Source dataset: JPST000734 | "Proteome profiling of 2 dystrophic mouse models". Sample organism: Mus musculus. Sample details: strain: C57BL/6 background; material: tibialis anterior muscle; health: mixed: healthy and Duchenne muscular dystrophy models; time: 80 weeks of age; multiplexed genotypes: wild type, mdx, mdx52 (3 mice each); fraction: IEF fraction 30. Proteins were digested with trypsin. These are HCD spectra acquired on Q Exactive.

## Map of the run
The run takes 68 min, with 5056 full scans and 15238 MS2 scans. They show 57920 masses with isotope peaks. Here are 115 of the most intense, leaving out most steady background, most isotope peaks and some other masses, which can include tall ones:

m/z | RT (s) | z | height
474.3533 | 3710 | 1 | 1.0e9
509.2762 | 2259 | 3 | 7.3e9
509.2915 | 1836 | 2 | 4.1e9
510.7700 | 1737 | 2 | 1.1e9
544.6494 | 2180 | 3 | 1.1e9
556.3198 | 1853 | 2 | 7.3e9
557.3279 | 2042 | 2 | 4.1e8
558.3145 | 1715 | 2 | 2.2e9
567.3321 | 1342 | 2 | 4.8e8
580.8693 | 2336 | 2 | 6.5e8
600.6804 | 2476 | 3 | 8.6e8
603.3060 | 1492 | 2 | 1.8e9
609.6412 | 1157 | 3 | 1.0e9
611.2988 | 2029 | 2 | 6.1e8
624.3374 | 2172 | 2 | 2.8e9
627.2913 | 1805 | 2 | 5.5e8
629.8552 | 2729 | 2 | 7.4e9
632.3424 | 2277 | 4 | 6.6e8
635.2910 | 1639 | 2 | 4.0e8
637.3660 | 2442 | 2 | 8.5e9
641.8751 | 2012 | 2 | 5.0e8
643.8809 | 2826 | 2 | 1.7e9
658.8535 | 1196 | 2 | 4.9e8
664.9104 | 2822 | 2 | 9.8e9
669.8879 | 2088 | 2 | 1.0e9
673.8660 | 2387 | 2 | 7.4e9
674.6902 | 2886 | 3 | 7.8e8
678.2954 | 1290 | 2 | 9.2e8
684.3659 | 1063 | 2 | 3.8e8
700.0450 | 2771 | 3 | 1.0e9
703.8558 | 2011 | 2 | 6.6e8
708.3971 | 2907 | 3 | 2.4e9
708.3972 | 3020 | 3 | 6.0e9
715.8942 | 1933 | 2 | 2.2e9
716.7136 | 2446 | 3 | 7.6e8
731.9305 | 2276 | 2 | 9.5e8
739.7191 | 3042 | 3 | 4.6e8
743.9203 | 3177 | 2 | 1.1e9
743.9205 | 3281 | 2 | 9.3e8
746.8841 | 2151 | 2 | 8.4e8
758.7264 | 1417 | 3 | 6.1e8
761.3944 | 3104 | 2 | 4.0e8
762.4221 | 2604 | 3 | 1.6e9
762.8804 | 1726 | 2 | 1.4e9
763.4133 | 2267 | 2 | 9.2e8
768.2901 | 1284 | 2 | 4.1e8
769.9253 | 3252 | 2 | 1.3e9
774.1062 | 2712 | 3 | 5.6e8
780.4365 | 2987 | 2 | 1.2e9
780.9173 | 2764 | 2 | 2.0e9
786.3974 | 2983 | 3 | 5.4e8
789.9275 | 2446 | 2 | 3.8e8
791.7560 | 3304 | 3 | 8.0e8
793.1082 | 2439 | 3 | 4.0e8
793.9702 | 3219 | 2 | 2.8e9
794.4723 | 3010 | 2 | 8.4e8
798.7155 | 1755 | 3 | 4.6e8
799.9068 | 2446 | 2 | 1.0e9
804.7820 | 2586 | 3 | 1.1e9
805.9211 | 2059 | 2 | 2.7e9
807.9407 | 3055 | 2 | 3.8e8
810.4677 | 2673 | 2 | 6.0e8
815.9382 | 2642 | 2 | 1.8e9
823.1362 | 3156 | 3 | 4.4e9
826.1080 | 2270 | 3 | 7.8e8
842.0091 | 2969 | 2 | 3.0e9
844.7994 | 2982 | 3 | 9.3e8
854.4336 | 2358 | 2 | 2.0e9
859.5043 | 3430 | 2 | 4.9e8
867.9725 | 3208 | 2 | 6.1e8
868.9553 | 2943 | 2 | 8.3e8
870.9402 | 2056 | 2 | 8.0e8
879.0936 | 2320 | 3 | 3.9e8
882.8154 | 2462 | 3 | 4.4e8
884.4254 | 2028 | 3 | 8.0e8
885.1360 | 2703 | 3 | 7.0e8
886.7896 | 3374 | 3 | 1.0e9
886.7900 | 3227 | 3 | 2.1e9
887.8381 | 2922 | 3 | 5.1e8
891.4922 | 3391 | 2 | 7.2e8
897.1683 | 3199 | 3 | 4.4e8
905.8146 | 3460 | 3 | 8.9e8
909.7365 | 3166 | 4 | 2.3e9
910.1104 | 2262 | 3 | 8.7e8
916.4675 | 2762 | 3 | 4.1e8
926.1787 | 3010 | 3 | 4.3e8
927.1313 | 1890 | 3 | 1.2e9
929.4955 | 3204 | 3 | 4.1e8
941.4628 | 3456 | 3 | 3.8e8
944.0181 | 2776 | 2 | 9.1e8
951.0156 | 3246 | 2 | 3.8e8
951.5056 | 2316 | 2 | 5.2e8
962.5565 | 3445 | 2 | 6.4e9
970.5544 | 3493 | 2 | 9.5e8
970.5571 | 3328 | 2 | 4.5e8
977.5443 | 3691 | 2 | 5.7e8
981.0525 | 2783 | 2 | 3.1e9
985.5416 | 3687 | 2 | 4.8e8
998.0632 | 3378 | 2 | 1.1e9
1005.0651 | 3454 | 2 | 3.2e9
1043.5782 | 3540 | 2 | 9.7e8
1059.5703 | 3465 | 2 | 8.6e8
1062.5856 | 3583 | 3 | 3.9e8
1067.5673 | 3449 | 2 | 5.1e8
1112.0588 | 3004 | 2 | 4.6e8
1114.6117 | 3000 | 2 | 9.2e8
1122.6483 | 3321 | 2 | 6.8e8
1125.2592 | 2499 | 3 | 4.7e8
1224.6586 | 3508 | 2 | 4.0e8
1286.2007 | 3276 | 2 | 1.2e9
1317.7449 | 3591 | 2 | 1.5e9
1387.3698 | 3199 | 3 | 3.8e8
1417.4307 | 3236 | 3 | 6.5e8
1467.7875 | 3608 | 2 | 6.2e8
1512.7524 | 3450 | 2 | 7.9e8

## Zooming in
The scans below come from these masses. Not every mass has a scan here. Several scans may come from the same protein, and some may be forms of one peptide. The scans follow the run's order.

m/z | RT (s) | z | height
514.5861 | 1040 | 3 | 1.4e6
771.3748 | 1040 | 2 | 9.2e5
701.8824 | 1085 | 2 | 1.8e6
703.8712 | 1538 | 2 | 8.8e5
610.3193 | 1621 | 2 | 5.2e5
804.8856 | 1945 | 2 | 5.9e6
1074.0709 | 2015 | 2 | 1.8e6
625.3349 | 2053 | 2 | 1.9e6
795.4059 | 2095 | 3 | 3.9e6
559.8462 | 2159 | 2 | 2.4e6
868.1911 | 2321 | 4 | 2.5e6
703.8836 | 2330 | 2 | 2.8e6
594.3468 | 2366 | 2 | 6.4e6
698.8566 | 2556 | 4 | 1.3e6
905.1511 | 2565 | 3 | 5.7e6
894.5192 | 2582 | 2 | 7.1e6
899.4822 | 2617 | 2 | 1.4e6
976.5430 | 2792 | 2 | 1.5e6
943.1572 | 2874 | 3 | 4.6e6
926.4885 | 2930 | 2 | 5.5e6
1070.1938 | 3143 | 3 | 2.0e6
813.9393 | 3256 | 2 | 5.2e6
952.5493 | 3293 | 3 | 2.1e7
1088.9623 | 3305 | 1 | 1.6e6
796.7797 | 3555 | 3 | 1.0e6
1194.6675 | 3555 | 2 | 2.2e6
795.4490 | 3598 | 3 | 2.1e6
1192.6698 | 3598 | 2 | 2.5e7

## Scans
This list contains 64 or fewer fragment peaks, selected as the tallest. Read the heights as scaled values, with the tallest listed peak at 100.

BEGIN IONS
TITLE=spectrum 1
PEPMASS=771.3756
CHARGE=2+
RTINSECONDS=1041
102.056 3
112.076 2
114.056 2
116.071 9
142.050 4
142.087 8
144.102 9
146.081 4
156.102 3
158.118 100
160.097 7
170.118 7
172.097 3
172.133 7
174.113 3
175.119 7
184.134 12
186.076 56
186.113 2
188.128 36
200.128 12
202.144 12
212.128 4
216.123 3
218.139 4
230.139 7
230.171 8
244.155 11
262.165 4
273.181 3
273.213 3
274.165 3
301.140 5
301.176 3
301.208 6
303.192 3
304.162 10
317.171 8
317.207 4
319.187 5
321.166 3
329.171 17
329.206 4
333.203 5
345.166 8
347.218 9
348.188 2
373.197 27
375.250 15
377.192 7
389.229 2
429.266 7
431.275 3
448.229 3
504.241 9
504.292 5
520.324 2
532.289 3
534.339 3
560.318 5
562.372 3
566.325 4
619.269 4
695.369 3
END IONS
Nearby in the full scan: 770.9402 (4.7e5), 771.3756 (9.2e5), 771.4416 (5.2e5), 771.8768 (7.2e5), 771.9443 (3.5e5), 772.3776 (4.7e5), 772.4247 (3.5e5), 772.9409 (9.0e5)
Assignments:
175.119: y1 +R
304.162: y2 +E
504.241: y4 +AE
619.269: y5 +D
301.208: b1 +[+229.1629]-A
429.266: b2 +Q
566.325: b3 +H
695.369: b4 +E
273.213: a1
102.056: Imm-E
230.171: cleaved tag
Shortlist:
#1 [+229.1629]-AQHELDDAEER (90%)
Source protein: Myosin-7B (Myh7b, A2AQP0)

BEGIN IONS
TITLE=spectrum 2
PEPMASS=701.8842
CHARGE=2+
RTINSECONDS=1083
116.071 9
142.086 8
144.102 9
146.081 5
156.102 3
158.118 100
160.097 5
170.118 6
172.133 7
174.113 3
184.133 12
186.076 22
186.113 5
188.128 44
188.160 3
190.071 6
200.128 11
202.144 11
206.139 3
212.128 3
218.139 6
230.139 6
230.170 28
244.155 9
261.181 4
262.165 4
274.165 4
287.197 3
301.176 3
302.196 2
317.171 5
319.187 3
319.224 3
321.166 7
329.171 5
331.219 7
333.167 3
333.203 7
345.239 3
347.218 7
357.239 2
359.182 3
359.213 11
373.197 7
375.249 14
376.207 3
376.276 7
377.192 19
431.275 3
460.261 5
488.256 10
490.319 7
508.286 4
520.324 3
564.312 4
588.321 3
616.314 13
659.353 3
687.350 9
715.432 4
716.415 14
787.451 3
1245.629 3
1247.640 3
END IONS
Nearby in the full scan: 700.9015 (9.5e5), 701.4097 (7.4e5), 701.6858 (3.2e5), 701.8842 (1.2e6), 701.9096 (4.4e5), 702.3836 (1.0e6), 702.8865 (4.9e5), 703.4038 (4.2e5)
Assignments:
376.276: y1 +K[+229.1629]
490.319: y2 +N
716.415: y4 +PQ[+0.9840]
787.451: y5 +A
359.213: b1 +[+229.1629]-E
488.256: b2 +E
616.314: b3 +Q
687.350: b4 +A
331.219: a1
460.261: a2
588.321: a3
659.353: a4
230.170: cleaved tag
Shortlist:
#1 [+229.1629]-EEQAPQ[+0.9840]NK[+229.1629] (98%)
Source protein: L-lactate dehydrogenase A chain (Ldha, P06151)

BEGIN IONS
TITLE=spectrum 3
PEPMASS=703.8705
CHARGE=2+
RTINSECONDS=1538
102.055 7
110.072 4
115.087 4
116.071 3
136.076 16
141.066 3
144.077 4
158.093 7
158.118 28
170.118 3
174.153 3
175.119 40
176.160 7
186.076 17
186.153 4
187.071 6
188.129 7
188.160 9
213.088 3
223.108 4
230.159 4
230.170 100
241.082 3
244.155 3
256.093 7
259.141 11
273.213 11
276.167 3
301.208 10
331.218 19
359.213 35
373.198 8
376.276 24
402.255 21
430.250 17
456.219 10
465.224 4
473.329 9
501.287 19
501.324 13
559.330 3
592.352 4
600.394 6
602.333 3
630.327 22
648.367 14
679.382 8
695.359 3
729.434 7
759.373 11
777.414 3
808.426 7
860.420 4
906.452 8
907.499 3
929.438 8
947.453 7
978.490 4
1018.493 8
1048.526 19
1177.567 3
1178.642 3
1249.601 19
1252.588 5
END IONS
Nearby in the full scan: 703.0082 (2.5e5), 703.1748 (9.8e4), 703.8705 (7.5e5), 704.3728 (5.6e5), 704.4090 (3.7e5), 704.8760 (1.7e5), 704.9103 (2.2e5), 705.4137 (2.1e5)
Assignments:
175.119: y1 +R
276.167: y2 +T
648.367: y6
777.414: y7 +E
906.452: y8 +E
1048.526: y10 +AA
359.213: b1 +[+229.1629]-E
430.250: b2 +A
501.287: b3 +A
630.327: b4 +E
759.373: b5 +E
860.420: b6 +T
947.453: b7 +S
1018.493: b8 +A
158.093: y1-NH3
259.141: y2-NH3
929.438: b7-H2O
331.218: a1
402.255: a2
602.333: a4
695.359: prec-NH3++
102.055: Imm-E
230.170: cleaved tag
Shortlist:
#1 [+229.1629]-EAAEETSALTR (99%)
Source protein: F-box only protein 4 (Fbxo4, Q8CHQ0)

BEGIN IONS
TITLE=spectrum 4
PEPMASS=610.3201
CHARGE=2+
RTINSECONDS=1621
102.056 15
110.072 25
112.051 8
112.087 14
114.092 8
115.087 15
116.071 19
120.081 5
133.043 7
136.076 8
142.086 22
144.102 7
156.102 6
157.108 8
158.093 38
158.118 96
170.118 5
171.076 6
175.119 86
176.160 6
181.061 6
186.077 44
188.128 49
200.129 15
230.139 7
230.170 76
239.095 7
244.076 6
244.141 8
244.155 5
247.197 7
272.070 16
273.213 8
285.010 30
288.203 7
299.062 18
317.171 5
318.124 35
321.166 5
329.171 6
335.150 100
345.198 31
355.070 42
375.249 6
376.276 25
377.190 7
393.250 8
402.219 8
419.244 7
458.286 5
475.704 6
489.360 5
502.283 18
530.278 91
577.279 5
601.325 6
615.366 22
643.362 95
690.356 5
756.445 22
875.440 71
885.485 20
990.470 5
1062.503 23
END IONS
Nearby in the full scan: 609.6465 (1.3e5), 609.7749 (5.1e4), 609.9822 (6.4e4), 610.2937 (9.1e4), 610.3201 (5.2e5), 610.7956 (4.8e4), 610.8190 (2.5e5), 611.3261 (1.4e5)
Assignments:
175.119: y1 +R
335.150: y2 +C[+57.0215]
577.279: y4 +IE
690.356: y5 +L
875.440: y7 +GQ
345.198: b1 +[+229.1629]-D
402.219: b2 +G
530.278: b3 +Q
643.362: b4 +L
756.445: b5 +I
885.485: b6 +E
157.108: y1-H2O
158.093: y1-NH3
318.124: y2-NH3
502.283: a3
615.366: a4
102.056: Imm-E
112.087: Imm-R-NH3
133.043: Imm-C(cam)
230.170: cleaved tag
Shortlist:
#1 [+229.1629]-DGQLIEC[+57.0215]R (99%)
Source protein: E3 ubiquitin-protein ligase RNF216 (Rnf216, P58283)

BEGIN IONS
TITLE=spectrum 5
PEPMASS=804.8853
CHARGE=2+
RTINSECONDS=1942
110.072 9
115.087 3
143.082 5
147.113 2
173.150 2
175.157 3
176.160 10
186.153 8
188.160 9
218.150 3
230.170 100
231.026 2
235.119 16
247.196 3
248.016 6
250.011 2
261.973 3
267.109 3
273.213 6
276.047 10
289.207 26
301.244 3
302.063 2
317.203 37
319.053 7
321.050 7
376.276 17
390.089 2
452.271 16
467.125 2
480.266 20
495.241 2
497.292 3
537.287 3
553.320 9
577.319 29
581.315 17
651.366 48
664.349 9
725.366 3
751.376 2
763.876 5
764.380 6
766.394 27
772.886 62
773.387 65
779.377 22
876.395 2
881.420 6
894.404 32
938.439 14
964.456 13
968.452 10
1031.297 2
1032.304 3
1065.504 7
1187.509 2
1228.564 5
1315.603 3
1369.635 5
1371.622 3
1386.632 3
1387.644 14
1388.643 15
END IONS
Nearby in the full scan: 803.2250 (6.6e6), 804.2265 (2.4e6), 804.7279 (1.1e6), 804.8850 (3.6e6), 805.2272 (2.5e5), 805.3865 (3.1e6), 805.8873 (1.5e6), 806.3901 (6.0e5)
Assignments:
376.276: y1 +K[+229.1629]
651.366: y3 +GW[+31.9898]
766.394: y4 +D
881.420: y5 +D
317.203: b1 +[+229.1629]-S
480.266: b2 +Y
581.315: b3 +T
577.319: y2-NH3
964.456: y6-CH4SO
1065.504: y7-CH4SO
1228.564: y8-CH4SO
664.349: b4-CH4SO
779.377: b5-CH4SO
894.404: b6-CH4SO
289.207: a1
452.271: a2
553.320: a3
772.886: prec-CH4SO++
230.170: cleaved tag
773.387: prec-CH4SO++ M+1
Shortlist:
#1 [+229.1629]-SYTM[+15.9949]DDGW[+31.9898]K[+229.1629] (90%)
Source protein: LIM domain only 7 (Lmo7, A0AAQ4VMW3)

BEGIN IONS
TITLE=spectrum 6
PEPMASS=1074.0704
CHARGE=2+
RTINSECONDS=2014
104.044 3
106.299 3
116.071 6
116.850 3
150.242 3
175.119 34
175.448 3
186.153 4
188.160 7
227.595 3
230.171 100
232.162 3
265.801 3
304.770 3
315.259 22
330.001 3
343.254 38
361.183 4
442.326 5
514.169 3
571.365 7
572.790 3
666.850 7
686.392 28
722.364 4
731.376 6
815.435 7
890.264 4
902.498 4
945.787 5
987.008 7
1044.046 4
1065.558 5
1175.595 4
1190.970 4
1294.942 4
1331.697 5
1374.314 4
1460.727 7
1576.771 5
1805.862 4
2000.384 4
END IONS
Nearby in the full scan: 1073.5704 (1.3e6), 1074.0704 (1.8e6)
Assignments:
175.119: y1 +R
361.183: y3 +AD
1331.697: y9
1460.727: y10 +E
343.254: b1 +[+229.1629]-I
442.326: b2 +V
571.365: b3 +E
686.392: b4 +D
815.435: b5 +E
722.364: y10-NH3++
315.259: a1
230.171: cleaved tag
Shortlist:
#1 [+229.1629]-IVEDEPNK[+229.1629]IC[+57.0215]EADR as its M+1 isotope (99%)
Source protein: Exportin-2 (Cse1l, Q9ERK4)

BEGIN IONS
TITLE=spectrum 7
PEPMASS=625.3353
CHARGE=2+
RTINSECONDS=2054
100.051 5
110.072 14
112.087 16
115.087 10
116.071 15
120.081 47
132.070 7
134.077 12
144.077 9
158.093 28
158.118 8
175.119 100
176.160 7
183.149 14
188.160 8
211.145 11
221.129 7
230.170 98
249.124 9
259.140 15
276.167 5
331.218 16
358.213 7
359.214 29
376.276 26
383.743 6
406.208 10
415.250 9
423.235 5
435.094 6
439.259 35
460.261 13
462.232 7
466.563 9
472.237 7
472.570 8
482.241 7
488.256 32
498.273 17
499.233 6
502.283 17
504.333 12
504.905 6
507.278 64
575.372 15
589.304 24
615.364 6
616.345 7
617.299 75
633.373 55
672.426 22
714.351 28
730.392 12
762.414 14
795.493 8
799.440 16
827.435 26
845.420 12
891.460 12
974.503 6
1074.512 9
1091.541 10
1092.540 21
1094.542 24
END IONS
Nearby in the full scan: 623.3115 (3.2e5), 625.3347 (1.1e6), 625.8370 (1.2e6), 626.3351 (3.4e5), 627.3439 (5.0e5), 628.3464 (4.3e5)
Assignments:
175.119: y1 +R
276.167: y2 +T
423.235: y3 +F
633.373: y5 +PI
762.414: y6 +E
891.460: y7 +E
359.214: b1 +[+229.1629]-E
488.256: b2 +E
617.299: b3 +E
714.351: b4 +P
827.435: b5 +I
974.503: b6 +F
158.093: y1-NH3
259.140: y2-NH3
406.208: y3-NH3
615.364: y5-H2O
616.345: y5-NH3
331.218: a1
460.261: a2
589.304: a3
799.440: a5
183.149: internal-PI-CO
211.145: internal-PI
221.129: internal-FT-CO
249.124: internal-FT
358.213: internal-PIF
112.087: Imm-R-NH3
120.081: Imm-F
230.170: cleaved tag
Shortlist:
#1 [+229.1629]-EEEPIFTR (99%)
Source protein: Protein PRRC2C (Prrc2c, Q3TLH4)

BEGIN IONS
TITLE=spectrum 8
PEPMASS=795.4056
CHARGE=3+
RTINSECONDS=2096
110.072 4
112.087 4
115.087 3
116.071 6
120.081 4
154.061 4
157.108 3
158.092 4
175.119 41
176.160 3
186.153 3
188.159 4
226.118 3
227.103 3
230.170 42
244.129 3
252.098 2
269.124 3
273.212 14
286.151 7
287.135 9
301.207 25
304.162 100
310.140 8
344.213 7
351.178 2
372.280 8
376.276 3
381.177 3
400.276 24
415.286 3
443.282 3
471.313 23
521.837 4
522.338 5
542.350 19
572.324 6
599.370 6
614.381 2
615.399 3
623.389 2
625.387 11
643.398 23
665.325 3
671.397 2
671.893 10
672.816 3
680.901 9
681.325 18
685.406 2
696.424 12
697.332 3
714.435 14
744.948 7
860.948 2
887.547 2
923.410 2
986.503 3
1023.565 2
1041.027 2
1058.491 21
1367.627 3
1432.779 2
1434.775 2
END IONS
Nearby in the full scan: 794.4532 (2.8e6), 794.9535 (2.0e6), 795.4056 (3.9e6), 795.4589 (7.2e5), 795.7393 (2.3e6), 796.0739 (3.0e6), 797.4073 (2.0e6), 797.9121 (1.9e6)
Assignments:
175.119: y1 +R
304.162: y2 +E
665.325: y5 +VFD
923.410: y7 +EE
681.325: y11++
301.207: b1 +[+229.1629]-A
400.276: b2 +V
471.313: b3 +A
542.350: b4 +A
643.398: b5 +T
714.435: b6 +A
1023.565: b9 +PPD
1041.027: b18++
157.108: y1-H2O
158.092: y1-NH3
286.151: y2-H2O
287.135: y2-NH3
672.816: y11-NH3++
625.387: b5-H2O
696.424: b6-H2O
273.212: a1
372.280: a2
615.399: a5
226.118: internal-AAT-H2O
244.129: internal-AAT
310.140: internal-PPD
381.177: internal-APPD
112.087: Imm-R-NH3
120.081: Imm-F
230.170: cleaved tag
Shortlist:
#1 [+229.1629]-AVAATAPPDAPNREEVFDER (99%)
Source protein: Vinculin (Vcl, Q64727)

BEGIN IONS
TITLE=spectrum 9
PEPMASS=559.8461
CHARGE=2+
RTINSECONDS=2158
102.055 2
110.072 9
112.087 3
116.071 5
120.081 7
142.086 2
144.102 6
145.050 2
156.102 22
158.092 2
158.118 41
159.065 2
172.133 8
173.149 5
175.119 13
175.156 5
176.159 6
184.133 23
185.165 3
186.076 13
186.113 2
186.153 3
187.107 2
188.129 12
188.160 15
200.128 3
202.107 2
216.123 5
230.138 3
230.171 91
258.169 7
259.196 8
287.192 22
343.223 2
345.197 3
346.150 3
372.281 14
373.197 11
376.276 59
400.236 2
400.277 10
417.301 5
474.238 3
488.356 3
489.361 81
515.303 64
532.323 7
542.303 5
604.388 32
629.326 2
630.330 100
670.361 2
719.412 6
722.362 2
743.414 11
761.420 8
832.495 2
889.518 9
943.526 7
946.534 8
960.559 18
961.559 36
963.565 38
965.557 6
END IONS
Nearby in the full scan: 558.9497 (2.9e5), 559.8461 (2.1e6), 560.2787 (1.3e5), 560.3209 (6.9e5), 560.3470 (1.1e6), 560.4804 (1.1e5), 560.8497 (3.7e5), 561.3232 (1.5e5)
Assignments: no assignments
Shortlist: none found

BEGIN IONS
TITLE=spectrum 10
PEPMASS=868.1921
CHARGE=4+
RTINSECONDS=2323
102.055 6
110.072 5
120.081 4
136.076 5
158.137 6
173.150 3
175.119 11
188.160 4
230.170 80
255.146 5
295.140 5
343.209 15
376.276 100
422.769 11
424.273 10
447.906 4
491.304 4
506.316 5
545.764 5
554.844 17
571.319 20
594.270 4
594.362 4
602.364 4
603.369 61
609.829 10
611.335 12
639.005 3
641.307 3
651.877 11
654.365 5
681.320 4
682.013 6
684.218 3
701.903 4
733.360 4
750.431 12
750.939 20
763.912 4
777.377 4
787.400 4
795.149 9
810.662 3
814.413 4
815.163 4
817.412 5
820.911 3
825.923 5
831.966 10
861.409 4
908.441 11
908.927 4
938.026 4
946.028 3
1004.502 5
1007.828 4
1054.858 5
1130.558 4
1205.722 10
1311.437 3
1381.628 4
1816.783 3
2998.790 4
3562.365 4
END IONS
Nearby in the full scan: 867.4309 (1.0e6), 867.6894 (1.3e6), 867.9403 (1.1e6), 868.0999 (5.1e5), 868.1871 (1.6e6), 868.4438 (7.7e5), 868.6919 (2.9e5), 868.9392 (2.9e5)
Assignments: no assignments
Shortlist: none found

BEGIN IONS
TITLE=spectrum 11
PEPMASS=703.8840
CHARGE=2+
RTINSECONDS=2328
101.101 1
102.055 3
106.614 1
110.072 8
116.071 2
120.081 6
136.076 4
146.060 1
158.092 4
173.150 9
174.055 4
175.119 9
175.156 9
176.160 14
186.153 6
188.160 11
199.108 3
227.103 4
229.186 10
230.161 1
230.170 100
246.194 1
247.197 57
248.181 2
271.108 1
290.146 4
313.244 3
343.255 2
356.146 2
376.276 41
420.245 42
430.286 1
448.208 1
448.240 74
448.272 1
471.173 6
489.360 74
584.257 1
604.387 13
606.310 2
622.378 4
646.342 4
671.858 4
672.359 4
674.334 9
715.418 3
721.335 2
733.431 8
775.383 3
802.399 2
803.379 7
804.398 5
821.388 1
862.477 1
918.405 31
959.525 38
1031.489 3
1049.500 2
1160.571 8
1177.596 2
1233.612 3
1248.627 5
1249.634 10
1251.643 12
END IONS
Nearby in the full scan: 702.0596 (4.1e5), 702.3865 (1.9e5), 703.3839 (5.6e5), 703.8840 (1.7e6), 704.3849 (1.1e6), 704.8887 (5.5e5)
Assignments:
376.276: y1 +K[+229.1629]
489.360: y2 +L
604.387: y3 +N[+0.9840]
733.431: y4 +E
862.477: y5 +E
959.525: y6 +P
448.240: b2 +[+229.1629]-M[+15.9949]A
674.334: b4 +PE
803.379: b5 +E
918.405: b6 +N[+0.9840]
1031.489: b7 +L
715.418: y4-H2O
420.245: a2
646.342: a4
775.383: a5
199.108: internal-PE-CO
227.103: internal-PE
356.146: internal-PEE
471.173: internal-PEEN[+0.9840]
584.257: internal-PEEN[+0.9840]L
102.055: Imm-E
230.170: cleaved tag
Shortlist:
#1 [+229.1629]-M[+15.9949]APEEN[+0.9840]LK[+229.1629] (55%)
#2 [+229.1629]-M[+15.9949]PAEEN[+0.9840]LK[+229.1629] (15%)
#3 other (30%)
The order of two neighbouring residues is in doubt.

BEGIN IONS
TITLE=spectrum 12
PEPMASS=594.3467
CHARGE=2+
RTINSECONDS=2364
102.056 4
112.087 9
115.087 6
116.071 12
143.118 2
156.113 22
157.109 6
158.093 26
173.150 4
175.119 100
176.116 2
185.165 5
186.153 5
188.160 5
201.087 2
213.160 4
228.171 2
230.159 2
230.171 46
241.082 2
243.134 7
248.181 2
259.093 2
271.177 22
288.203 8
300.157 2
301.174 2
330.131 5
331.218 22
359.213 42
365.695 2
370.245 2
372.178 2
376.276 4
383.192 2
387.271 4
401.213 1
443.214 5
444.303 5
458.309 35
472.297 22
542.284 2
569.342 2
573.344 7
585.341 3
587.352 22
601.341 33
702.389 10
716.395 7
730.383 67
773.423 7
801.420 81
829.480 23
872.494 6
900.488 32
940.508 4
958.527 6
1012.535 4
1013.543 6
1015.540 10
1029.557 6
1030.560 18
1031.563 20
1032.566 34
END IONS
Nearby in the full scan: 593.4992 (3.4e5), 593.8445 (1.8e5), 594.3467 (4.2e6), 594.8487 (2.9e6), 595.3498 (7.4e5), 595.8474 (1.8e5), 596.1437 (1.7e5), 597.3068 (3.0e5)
Assignments:
175.119: y1 +R
288.203: y2 +L
387.271: y3 +V
458.309: y4 +A
587.352: y5 +E
716.395: y6 +E
829.480: y7 +L
359.213: b1 +[+229.1629]-E
472.297: b2 +L
601.341: b3 +E
730.383: b4 +E
801.420: b5 +A
900.488: b6 +V
157.109: y1-H2O
158.093: y1-NH3
271.177: y2-NH3
370.245: y3-NH3
569.342: y5-H2O
331.218: a1
444.303: a2
573.344: a3
702.389: a4
773.423: a5
872.494: a6
585.341: prec-H2O++
185.165: internal-VL-CO
201.087: internal-EA
213.160: internal-VL
241.082: internal-EE-H2O
243.134: internal-LE
259.093: internal-EE
300.157: internal-EAV
330.131: internal-EEA
372.178: internal-LEE
443.214: internal-LEEA
102.056: Imm-E
112.087: Imm-R-NH3
230.171: cleaved tag
Shortlist:
#1 [+229.1629]-ELEEAVLR (99%)
Source protein: Myosin-7B (Myh7b, A2AQP0)

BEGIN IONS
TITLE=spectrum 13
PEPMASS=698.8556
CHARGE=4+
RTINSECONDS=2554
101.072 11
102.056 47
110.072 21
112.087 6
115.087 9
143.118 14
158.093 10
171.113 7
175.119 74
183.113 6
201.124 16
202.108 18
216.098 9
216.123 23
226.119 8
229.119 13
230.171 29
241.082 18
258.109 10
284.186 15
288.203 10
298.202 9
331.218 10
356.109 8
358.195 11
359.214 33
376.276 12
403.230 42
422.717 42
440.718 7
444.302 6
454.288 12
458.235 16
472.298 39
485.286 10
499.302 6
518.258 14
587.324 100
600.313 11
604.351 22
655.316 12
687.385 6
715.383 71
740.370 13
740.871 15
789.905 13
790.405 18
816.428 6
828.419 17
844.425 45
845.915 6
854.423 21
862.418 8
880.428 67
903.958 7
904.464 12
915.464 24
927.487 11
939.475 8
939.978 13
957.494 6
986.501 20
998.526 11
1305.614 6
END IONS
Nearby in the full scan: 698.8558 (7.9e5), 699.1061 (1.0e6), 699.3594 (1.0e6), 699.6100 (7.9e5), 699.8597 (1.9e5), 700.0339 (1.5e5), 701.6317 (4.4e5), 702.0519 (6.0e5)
Assignments:
175.119: y1 +R
403.230: y3 +LD
518.258: y4 +D
655.316: y5 +H
880.428: y7 +PQ
440.718: y7++
740.370: y12++
789.905: y13++ +V
854.423: y14++ +E
903.958: y15++ +V
939.475: y16++ +A
359.214: b1 +[+229.1629]-E
472.298: b2 +I
587.324: b3 +D
715.383: b4 +Q
844.425: b5 +E
915.464: b6 +A
986.501: b7 +A
158.093: y1-NH3
862.418: y7-H2O
845.915: y14-NH3++
454.288: b2-H2O
331.218: a1
444.302: a2
687.385: a4
816.428: a5
143.118: internal-AV-CO
171.113: internal-AV
201.124: internal-ID-CO
216.098: internal-SQ
226.119: internal-PQ
229.119: internal-ID
258.109: internal-QE
485.286: internal-SQLR
101.072: Imm-Q
102.056: Imm-E
110.072: Imm-H
112.087: Imm-R-NH3
230.171: cleaved tag
740.871: y12++ M+1
790.405: y13++ M+1
904.464: y15++ M+1
939.978: y16++ M+1
Shortlist:
#1 [+229.1629]-EIDQEAAVEVSQLRDPQHDLDR (99%)
Source protein: Cytochrome b-c1 complex subunit Rieske, mitochondrial (Uqcrfs1, Q9CR68)

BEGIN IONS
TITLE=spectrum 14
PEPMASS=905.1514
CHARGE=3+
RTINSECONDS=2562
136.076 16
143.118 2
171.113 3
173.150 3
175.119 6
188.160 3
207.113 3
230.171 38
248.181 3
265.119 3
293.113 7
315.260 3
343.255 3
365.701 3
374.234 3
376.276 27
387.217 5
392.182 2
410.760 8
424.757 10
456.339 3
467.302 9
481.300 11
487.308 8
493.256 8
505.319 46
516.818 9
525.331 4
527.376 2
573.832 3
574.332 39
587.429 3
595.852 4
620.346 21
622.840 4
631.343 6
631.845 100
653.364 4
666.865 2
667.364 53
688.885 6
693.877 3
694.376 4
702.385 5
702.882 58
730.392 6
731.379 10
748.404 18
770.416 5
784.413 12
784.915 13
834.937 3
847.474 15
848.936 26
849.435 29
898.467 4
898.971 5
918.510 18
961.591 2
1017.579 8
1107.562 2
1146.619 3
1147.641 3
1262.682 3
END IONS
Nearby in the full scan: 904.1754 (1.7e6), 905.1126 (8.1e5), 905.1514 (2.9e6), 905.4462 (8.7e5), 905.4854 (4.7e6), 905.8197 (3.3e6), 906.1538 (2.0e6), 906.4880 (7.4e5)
Assignments:
376.276: y1 +K[+229.1629]
505.319: y2 +E
620.346: y3 +D
748.404: y4 +Q
847.474: y5 +V
918.510: y6 +A
1017.579: y7 +V
1146.619: y8 +E
587.429: b1 +[+229.1629]-K[+229.1629]
374.234: b2++ +C[+57.0215]
424.757: b3++ +T
961.591: b4 +L
481.300: b4++
516.818: b5++ +A
574.332: b6++ +D
1262.682: b7 +D
631.845: b7++
667.364: b8++ +A
702.882: b9++ +A
784.413: b10++ +Y
848.936: b11++ +E
898.467: b12++ +V
487.308: y2-H2O
730.392: y4-H2O
731.379: y4-NH3
365.701: y4-H2O++
622.840: b7-H2O++
693.877: b9-H2O++
143.118: internal-VA-CO
171.113: internal-VA
265.119: internal-YE-CO
293.113: internal-YE
392.182: internal-YEV
136.076: Imm-Y
230.171: cleaved tag
694.376: b9-H2O++ M+1
784.915: b10++ M+1
849.435: b11++ M+1
898.971: b12++ M+1
Shortlist:
#1 [+229.1629]-K[+229.1629]C[+57.0215]TLADDAAYEVAVQDEK[+229.1629] (99%)
Source protein: Myosin-binding protein C, fast-type (Mybpc2, Q5XKE0)

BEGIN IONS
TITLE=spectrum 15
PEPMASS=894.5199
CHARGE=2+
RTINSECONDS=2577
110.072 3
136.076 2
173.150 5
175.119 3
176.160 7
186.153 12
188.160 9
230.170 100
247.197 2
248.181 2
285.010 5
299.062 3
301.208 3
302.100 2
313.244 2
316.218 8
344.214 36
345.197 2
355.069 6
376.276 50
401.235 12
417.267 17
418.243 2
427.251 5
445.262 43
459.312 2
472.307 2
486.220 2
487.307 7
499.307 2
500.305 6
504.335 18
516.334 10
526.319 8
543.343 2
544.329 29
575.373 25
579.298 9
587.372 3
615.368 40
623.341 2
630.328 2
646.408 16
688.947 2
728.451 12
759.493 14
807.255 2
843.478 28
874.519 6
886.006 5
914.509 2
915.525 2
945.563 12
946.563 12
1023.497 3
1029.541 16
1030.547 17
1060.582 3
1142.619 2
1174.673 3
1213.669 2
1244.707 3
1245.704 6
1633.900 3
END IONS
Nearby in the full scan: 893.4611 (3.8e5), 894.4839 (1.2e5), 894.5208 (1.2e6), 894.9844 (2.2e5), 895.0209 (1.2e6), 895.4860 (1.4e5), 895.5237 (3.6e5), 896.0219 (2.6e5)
Assignments:
376.276: y1 +K[+229.1629]
504.335: y2 +Q
575.373: y3 +A
646.408: y4 +A
759.493: y5 +I
874.519: y6 +D
945.563: y7 +A
1060.582: y8 +D
1244.707: y10 +AL
344.214: b1 +[+229.1629]-N
445.262: b2 +T
544.329: b3 +V
615.368: b4 +A
728.451: b5 +L
843.478: b6 +D
914.509: b7 +A
1029.541: b8 +D
1142.619: b9 +I
1213.669: b10 +A
487.307: y2-NH3
427.251: b2-H2O
526.319: b3-H2O
316.218: a1
417.267: a2
516.334: a3
587.372: a4
886.006: prec-NH3++
302.100: internal-DAD
230.170: cleaved tag
946.563: y7 M+1
1030.547: b8 M+1
Shortlist:
#1 [+229.1629]-NTVALDADIAAQK[+229.1629] (99%)
Source protein: Very low-density lipoprotein receptor (Vldlr, P98156)

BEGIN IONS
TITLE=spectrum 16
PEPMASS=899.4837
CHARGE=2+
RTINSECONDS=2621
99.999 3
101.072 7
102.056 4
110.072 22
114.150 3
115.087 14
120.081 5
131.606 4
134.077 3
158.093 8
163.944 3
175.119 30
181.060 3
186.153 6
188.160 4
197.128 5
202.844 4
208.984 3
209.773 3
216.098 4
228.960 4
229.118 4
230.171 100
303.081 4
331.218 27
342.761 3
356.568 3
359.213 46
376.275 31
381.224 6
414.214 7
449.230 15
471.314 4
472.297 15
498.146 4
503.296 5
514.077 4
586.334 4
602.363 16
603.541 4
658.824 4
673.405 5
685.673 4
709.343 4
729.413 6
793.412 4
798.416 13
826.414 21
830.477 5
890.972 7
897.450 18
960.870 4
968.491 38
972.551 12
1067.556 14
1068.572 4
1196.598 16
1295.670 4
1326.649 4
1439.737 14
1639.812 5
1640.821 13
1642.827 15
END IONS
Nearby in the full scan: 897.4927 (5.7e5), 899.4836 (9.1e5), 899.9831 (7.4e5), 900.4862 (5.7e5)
Against scan 13, the neutral mass is about 994.44 Da lighter. Recurring here: scan 13's b1, b2 and y1.
Assignments:
175.119: y1 +R
503.296: y4 +SQL
602.363: y5 +V
830.477: y7 +VE
972.551: y9 +AA
1326.649: y12 +D[-18.0106]QE
1439.737: y13 +I
359.213: b1 +[+229.1629]-E
472.297: b2 +I
826.414: b5 +D[-18.0106]QE
897.450: b6 +A
968.491: b7 +A
1067.556: b8 +V
1196.598: b9 +E
1295.670: b10 +V
158.093: y1-NH3
331.218: a1
798.416: a5
890.972: prec-NH3++
216.098: internal-SQ
229.118: internal-VE
101.072: Imm-Q
102.056: Imm-E
230.171: cleaved tag
Shortlist:
#1 [+229.1629]-EID[-18.0106]QEAAVEVSQLR (80%)
#2 [+229.1629]-EIDQE[-18.0106]AAVEVSQLR (10%)
The peaks do not settle the modification site.
Source protein: Cytochrome b-c1 complex subunit Rieske, mitochondrial (Uqcrfs1, Q9CR68)

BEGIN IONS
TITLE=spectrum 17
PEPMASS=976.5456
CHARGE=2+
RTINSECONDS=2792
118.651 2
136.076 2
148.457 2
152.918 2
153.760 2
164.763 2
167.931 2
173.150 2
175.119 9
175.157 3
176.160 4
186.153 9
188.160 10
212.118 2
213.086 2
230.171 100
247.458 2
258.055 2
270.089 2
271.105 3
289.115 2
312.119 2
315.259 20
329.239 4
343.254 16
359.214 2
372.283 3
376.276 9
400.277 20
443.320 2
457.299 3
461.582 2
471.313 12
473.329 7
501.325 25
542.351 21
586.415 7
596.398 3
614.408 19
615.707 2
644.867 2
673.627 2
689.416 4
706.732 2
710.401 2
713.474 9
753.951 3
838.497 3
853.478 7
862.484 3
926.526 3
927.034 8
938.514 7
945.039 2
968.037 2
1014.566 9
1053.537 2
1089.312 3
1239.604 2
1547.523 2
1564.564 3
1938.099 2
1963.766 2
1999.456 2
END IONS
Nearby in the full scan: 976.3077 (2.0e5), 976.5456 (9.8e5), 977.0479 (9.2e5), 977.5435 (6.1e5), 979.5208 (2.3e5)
Assignments:
376.276: y1 +K[+229.1629]
710.401: y4 +YGN
938.514: y5 +K[+100.0160]
1053.537: y6 +D
1239.604: y8 +GE
343.254: b1 +[+229.1629]-I
400.277: b2 +G
501.325: b3 +T
614.408: b4 +L
713.474: b5 +V
1014.566: b8 +GED
596.398: b4-H2O
315.259: a1
372.283: a2
473.329: a3
586.415: a4
968.037: prec-NH3++
136.076: Imm-Y
230.171: cleaved tag
Shortlist:
#1 [+229.1629]-IGTLVGEDK[+100.0160]YGNK[+229.1629] (90%)
Source protein: NADH dehydrogenase [ubiquinone] 1 alpha subcomplex subunit 12 (Ndufa12, Q7TMF3)

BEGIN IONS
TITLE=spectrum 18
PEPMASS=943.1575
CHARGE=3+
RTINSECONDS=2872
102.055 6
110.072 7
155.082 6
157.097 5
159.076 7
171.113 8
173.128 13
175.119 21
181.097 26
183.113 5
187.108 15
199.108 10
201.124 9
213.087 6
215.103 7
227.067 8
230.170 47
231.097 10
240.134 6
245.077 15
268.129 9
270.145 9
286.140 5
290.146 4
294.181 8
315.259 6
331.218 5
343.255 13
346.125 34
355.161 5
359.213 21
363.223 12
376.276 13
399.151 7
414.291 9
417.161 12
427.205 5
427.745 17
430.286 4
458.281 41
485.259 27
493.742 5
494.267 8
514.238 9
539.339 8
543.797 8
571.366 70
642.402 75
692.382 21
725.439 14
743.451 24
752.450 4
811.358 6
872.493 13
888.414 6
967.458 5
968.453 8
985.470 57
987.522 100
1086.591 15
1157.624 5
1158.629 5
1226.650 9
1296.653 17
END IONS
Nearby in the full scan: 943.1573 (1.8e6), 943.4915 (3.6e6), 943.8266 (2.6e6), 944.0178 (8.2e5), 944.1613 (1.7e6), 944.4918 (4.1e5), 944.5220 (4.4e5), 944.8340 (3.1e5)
Assignments:
175.119: y1 +R
290.146: y2 +D
427.205: y3 +H
514.238: y4 +S
888.414: y8
985.470: y9 +P
1296.653: y12 +PTL
359.213: b1 +[+229.1629]-E
458.281: b2 +V
571.366: b3 +I
642.402: b4 +A
743.451: b5 +T
872.493: b6 +E
987.522: b7 +D
1086.591: b8 +V
1157.624: b9 +A
967.458: y9-H2O
725.439: b5-H2O
1226.650: b10-H2O
331.218: a1
430.286: a2
159.076: internal-AS
171.113: internal-VA
173.128: internal-SL-CO
181.097: internal-PT-H2O
183.113: internal-SL-H2O
187.108: internal-DV-CO
199.108: internal-PT
201.124: internal-SL
213.087: internal-TE-H2O
215.103: internal-DV
227.067: internal-ED-H2O
231.097: internal-TE
245.077: internal-ED
286.140: internal-DVA
346.125: internal-TED
417.161: internal-ATED
102.055: Imm-E
110.072: Imm-H
230.170: cleaved tag
1158.629: b9 M+1
Shortlist:
#1 [+229.1629]-EVIATEDVASLSSPTLPSSSLSHDR (99%)
Source protein: LIM domain only 7 (Lmo7, A0AAQ4VMW3)

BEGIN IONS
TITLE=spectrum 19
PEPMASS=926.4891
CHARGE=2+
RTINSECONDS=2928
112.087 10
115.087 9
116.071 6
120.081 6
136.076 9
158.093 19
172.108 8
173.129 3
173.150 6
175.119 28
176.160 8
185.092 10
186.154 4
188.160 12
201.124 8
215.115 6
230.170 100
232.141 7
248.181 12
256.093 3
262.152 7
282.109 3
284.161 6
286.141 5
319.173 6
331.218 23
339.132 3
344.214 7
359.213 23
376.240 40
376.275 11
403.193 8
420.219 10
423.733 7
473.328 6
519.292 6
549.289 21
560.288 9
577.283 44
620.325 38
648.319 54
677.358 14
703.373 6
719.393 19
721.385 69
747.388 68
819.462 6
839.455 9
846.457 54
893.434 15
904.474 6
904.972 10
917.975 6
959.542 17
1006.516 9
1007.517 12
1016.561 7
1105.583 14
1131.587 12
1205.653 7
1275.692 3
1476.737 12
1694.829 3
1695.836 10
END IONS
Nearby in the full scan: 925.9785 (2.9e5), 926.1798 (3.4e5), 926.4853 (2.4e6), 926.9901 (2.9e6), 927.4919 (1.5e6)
Assignments:
175.119: y1 +R
232.141: y2 +G
319.173: y3 +S
420.219: y4 +T
519.292: y5 +V
721.385: y7 +TT
893.434: y9 +GD
1006.516: y10 +L
1105.583: y11 +V
1275.692: y13 +AV
359.213: b1 +[+229.1629]-E
577.283: b2 +W[+31.9898]
648.319: b3 +A
747.388: b4 +V
846.457: b5 +V
959.542: b6 +L
1016.561: b7 +G
1131.587: b8 +D
158.093: y1-NH3
215.115: y2-NH3
403.193: y4-NH3
703.373: y7-H2O
1476.737: y14-NH3
331.218: a1
549.289: a2
719.393: a4
917.975: prec-NH3++
173.129: internal-TV-CO
201.124: internal-TV
286.141: internal-LGD
112.087: Imm-R-NH3
230.170: cleaved tag
Shortlist:
#1 [+229.1629]-EW[+31.9898]AVVLGDTTVTSGR (90%)
Source protein: SPRY domain-containing protein 4 (Spryd4, Q91WK1)

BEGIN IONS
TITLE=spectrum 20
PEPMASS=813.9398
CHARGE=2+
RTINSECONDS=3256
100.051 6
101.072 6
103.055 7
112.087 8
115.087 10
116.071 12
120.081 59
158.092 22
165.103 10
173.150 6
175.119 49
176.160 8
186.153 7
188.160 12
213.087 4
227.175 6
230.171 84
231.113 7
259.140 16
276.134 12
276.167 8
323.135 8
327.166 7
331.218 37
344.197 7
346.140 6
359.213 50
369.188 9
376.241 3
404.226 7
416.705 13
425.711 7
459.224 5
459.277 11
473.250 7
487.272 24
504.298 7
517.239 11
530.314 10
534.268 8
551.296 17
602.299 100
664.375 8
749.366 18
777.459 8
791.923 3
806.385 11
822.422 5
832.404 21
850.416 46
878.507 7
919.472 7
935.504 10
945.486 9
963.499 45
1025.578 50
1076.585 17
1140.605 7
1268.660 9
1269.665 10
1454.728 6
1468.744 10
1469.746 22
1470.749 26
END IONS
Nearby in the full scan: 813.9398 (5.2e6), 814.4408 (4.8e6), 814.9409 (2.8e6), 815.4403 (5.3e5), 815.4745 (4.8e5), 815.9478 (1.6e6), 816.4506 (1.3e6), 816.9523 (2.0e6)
Assignments:
175.119: y1 +R
276.167: y2 +T
404.226: y3 +Q
551.296: y4 +F
664.375: y5 +I
777.459: y6 +L
878.507: y7 +T
1025.578: y8 +F
1140.605: y9 +D
1268.660: y10 +Q
359.213: b1 +[+229.1629]-E
487.272: b2 +Q
602.299: b3 +D
749.366: b4 +F
850.416: b5 +T
963.499: b6 +L
1076.585: b7 +I
158.092: y1-NH3
259.140: y2-NH3
534.268: y4-NH3
832.404: b5-H2O
945.486: b6-H2O
331.218: a1
459.277: a2
822.422: a5
935.504: a6
227.175: internal-LI
276.134: internal-FQ
101.072: Imm-Q
112.087: Imm-R-NH3
120.081: Imm-F
230.171: cleaved tag
1269.665: y10 M+1
Shortlist:
#1 [+229.1629]-EQDFTLIFQTR (99%)
Source protein: Ubiquitin carboxyl-terminal hydrolase 19 (Usp19, Q3UJD6)

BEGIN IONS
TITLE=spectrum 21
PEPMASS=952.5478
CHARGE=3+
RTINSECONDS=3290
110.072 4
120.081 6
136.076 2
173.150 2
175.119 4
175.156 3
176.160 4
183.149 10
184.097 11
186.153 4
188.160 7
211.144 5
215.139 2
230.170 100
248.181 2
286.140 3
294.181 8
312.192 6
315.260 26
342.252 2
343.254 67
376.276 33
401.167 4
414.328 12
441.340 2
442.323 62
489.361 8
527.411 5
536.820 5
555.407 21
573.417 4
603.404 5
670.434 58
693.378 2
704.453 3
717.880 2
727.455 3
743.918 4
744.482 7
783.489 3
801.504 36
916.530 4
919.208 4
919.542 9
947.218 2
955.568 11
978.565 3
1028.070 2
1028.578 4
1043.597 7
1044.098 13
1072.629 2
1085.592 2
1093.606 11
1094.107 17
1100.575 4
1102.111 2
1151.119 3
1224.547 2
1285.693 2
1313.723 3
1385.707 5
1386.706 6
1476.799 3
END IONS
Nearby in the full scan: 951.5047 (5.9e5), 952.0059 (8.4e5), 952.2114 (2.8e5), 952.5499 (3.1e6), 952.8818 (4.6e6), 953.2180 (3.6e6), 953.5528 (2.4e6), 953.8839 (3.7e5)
Assignments: no assignments
Shortlist: unassigned

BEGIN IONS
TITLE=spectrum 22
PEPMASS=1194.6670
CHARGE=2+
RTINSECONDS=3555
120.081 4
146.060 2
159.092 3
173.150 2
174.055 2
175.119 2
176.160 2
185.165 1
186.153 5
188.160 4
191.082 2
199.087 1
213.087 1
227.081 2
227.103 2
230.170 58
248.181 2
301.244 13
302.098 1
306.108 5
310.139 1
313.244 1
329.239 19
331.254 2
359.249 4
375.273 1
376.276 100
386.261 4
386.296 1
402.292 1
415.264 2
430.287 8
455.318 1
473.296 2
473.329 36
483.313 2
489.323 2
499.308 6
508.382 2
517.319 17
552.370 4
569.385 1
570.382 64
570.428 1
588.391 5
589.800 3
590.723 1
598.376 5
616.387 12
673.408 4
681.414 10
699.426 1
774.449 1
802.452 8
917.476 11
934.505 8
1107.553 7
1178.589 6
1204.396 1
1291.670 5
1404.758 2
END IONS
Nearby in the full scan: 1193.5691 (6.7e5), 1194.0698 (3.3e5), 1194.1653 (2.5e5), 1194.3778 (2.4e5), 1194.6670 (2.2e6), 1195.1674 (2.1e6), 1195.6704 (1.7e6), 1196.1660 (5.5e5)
Assignments:
376.276: y1 +K[+229.1629]
473.329: y2 +P
570.382: y3 +P
699.426: y4 +E
329.239: b1 +[+229.1629]-V
430.287: b2 +T
517.319: b3 +S
616.387: b4 +V
673.408: b5 +G
802.452: b6 +E
917.476: b7 +D
1107.553: b8 +W[+3.9949]
1178.589: b9 +A
1291.670: b10 +I
1404.758: b11 +L
359.249: y1-NH3
455.318: y2-H2O
552.370: y3-H2O
681.414: y4-H2O
499.308: b3-H2O
598.376: b4-H2O
301.244: a1
402.292: a2
489.323: a3
588.391: a4
227.103: internal-EP
302.098: internal-GED
306.108: internal-DW[+3.9949]
159.092: Imm-W
230.170: cleaved tag
Shortlist:
#1 [+229.1629]-VTSVGEDW[+3.9949]AILVWEPPK[+229.1629] (90%)
Source protein: Myosin-binding protein C, fast-type (Mybpc2, Q5XKE0)

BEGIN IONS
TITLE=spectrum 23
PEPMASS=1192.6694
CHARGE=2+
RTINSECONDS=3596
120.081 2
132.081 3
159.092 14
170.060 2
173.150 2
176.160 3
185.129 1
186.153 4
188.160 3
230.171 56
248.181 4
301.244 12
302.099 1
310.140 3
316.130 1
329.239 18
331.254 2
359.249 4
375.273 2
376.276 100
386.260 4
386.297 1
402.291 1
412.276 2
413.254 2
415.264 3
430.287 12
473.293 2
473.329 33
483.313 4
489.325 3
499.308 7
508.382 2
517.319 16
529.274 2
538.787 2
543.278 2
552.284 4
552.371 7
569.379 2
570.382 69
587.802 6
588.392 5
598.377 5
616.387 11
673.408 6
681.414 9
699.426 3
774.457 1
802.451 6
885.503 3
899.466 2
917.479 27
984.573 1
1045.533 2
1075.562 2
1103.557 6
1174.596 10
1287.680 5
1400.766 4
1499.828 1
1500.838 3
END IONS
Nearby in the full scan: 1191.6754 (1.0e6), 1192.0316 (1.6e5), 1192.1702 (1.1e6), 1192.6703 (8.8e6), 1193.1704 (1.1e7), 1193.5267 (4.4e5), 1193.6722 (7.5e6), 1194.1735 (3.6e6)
Compared with scan 22, the neutral mass is about 4.00 Da lighter. Shared peaks include that scan's b4, b5, b6, b7, y1, y2, y3 and y4. Moved by the same mass: that scan's b8 to 1103.557, b9 to 1174.596, b10 to 1287.680, b11 to 1400.766.
Assignments:
376.276: y1 +K[+229.1629]
473.329: y2 +P
570.382: y3 +P
699.426: y4 +E
885.503: y5 +W
984.573: y6 +V
329.239: b1 +[+229.1629]-V
430.287: b2 +T
517.319: b3 +S
616.387: b4 +V
673.408: b5 +G
802.451: b6 +E
917.479: b7 +D
1103.557: b8 +W
1174.596: b9 +A
1287.680: b10 +I
1400.766: b11 +L
1499.828: b12 +V
359.249: y1-NH3
552.371: y3-H2O
681.414: y4-H2O
412.276: b2-H2O
499.308: b3-H2O
598.377: b4-H2O
899.466: b7-H2O
301.244: a1
402.291: a2
489.325: a3
588.392: a4
774.457: a6
1075.562: a8
185.129: internal-AI
302.099: internal-GED
316.130: internal-WE
159.092: Imm-W
230.171: cleaved tag
Shortlist:
#1 [+229.1629]-VTSVGEDWAILVWEPPK[+229.1629] (99%)
Source protein: Myosin-binding protein C, fast-type (Mybpc2, Q5XKE0)

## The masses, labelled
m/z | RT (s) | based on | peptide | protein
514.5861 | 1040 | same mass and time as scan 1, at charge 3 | [+229.1629]-AQHELDDAEER | Myh7b
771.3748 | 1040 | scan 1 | [+229.1629]-AQHELDDAEER | Myh7b
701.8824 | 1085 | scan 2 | [+229.1629]-EEQAPQ[+0.9840]NK[+229.1629] | Ldha
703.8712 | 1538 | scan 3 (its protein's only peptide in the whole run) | [+229.1629]-EAAEETSALTR | Fbxo4 (rests on one peptide)
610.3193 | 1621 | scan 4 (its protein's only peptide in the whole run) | [+229.1629]-DGQLIEC[+57.0215]R | Rnf216 (rests on one peptide)
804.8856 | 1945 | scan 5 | [+229.1629]-SYTM[+15.9949]DDGW[+31.9898]K[+229.1629] | Lmo7
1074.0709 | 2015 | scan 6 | [+229.1629]-IVEDEPNK[+229.1629]IC[+57.0215]EADR as its M+1 isotope | Cse1l
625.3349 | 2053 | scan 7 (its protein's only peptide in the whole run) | [+229.1629]-EEEPIFTR | Prrc2c (rests on one peptide)
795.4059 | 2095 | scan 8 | [+229.1629]-AVAATAPPDAPNREEVFDER | Vcl
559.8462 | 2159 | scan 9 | unknown | -
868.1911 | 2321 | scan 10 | unknown | -
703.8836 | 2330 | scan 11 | [+229.1629]-M[+15.9949]APEEN[+0.9840]LK[+229.1629] (uncertain) | -
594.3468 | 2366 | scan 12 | [+229.1629]-ELEEAVLR | Myh7b
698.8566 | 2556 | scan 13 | [+229.1629]-EIDQEAAVEVSQLRDPQHDLDR | Uqcrfs1
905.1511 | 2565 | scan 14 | [+229.1629]-K[+229.1629]C[+57.0215]TLADDAAYEVAVQDEK[+229.1629] | Mybpc2
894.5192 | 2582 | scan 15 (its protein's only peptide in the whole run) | [+229.1629]-NTVALDADIAAQK[+229.1629] | Vldlr (rests on one peptide)
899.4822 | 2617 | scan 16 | [+229.1629]-EID[-18.0106]QEAAVEVSQLR (site uncertain) | Uqcrfs1
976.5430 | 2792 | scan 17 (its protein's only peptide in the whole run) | [+229.1629]-IGTLVGEDK[+100.0160]YGNK[+229.1629] | Ndufa12 (rests on one peptide)
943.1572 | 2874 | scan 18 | [+229.1629]-EVIATEDVASLSSPTLPSSSLSHDR | Lmo7
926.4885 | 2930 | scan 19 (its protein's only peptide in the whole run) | [+229.1629]-EW[+31.9898]AVVLGDTTVTSGR | Spryd4 (rests on one peptide)
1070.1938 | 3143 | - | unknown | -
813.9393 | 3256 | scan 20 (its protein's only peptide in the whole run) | [+229.1629]-EQDFTLIFQTR | Usp19 (rests on one peptide)
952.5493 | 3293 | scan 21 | unknown | -
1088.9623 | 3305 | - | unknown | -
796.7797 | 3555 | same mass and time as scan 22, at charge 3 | [+229.1629]-VTSVGEDW[+3.9949]AILVWEPPK[+229.1629] | Mybpc2
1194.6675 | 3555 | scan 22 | [+229.1629]-VTSVGEDW[+3.9949]AILVWEPPK[+229.1629] | Mybpc2
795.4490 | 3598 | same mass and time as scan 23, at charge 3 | [+229.1629]-VTSVGEDWAILVWEPPK[+229.1629] | Mybpc2
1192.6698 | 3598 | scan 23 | [+229.1629]-VTSVGEDWAILVWEPPK[+229.1629] | Mybpc2

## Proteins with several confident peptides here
- Scans 1 and 12: 2 peptides of Myosin-7B (Myh7b, A2AQP0). These scans cover residues 1184-1191 and 1906-1916 of its 1941 residues.
- Scans 5 and 18: 2 peptides of LIM domain only 7 (Lmo7, A0AAQ4VMW3). These scans cover residues 925-933 and 970-994 of its 1713 residues.
- Scans 13 and 16: 2 peptides of Cytochrome b-c1 complex subunit Rieske, mitochondrial (Uqcrfs1, Q9CR68). These scans cover residues 183-204 of its 274 residues.
- Scans 14, 22 and 23: 2 peptides of Myosin-binding protein C, fast-type (Mybpc2, Q5XKE0). These scans cover residues 312-329 and 642-658 of its 1136 residues.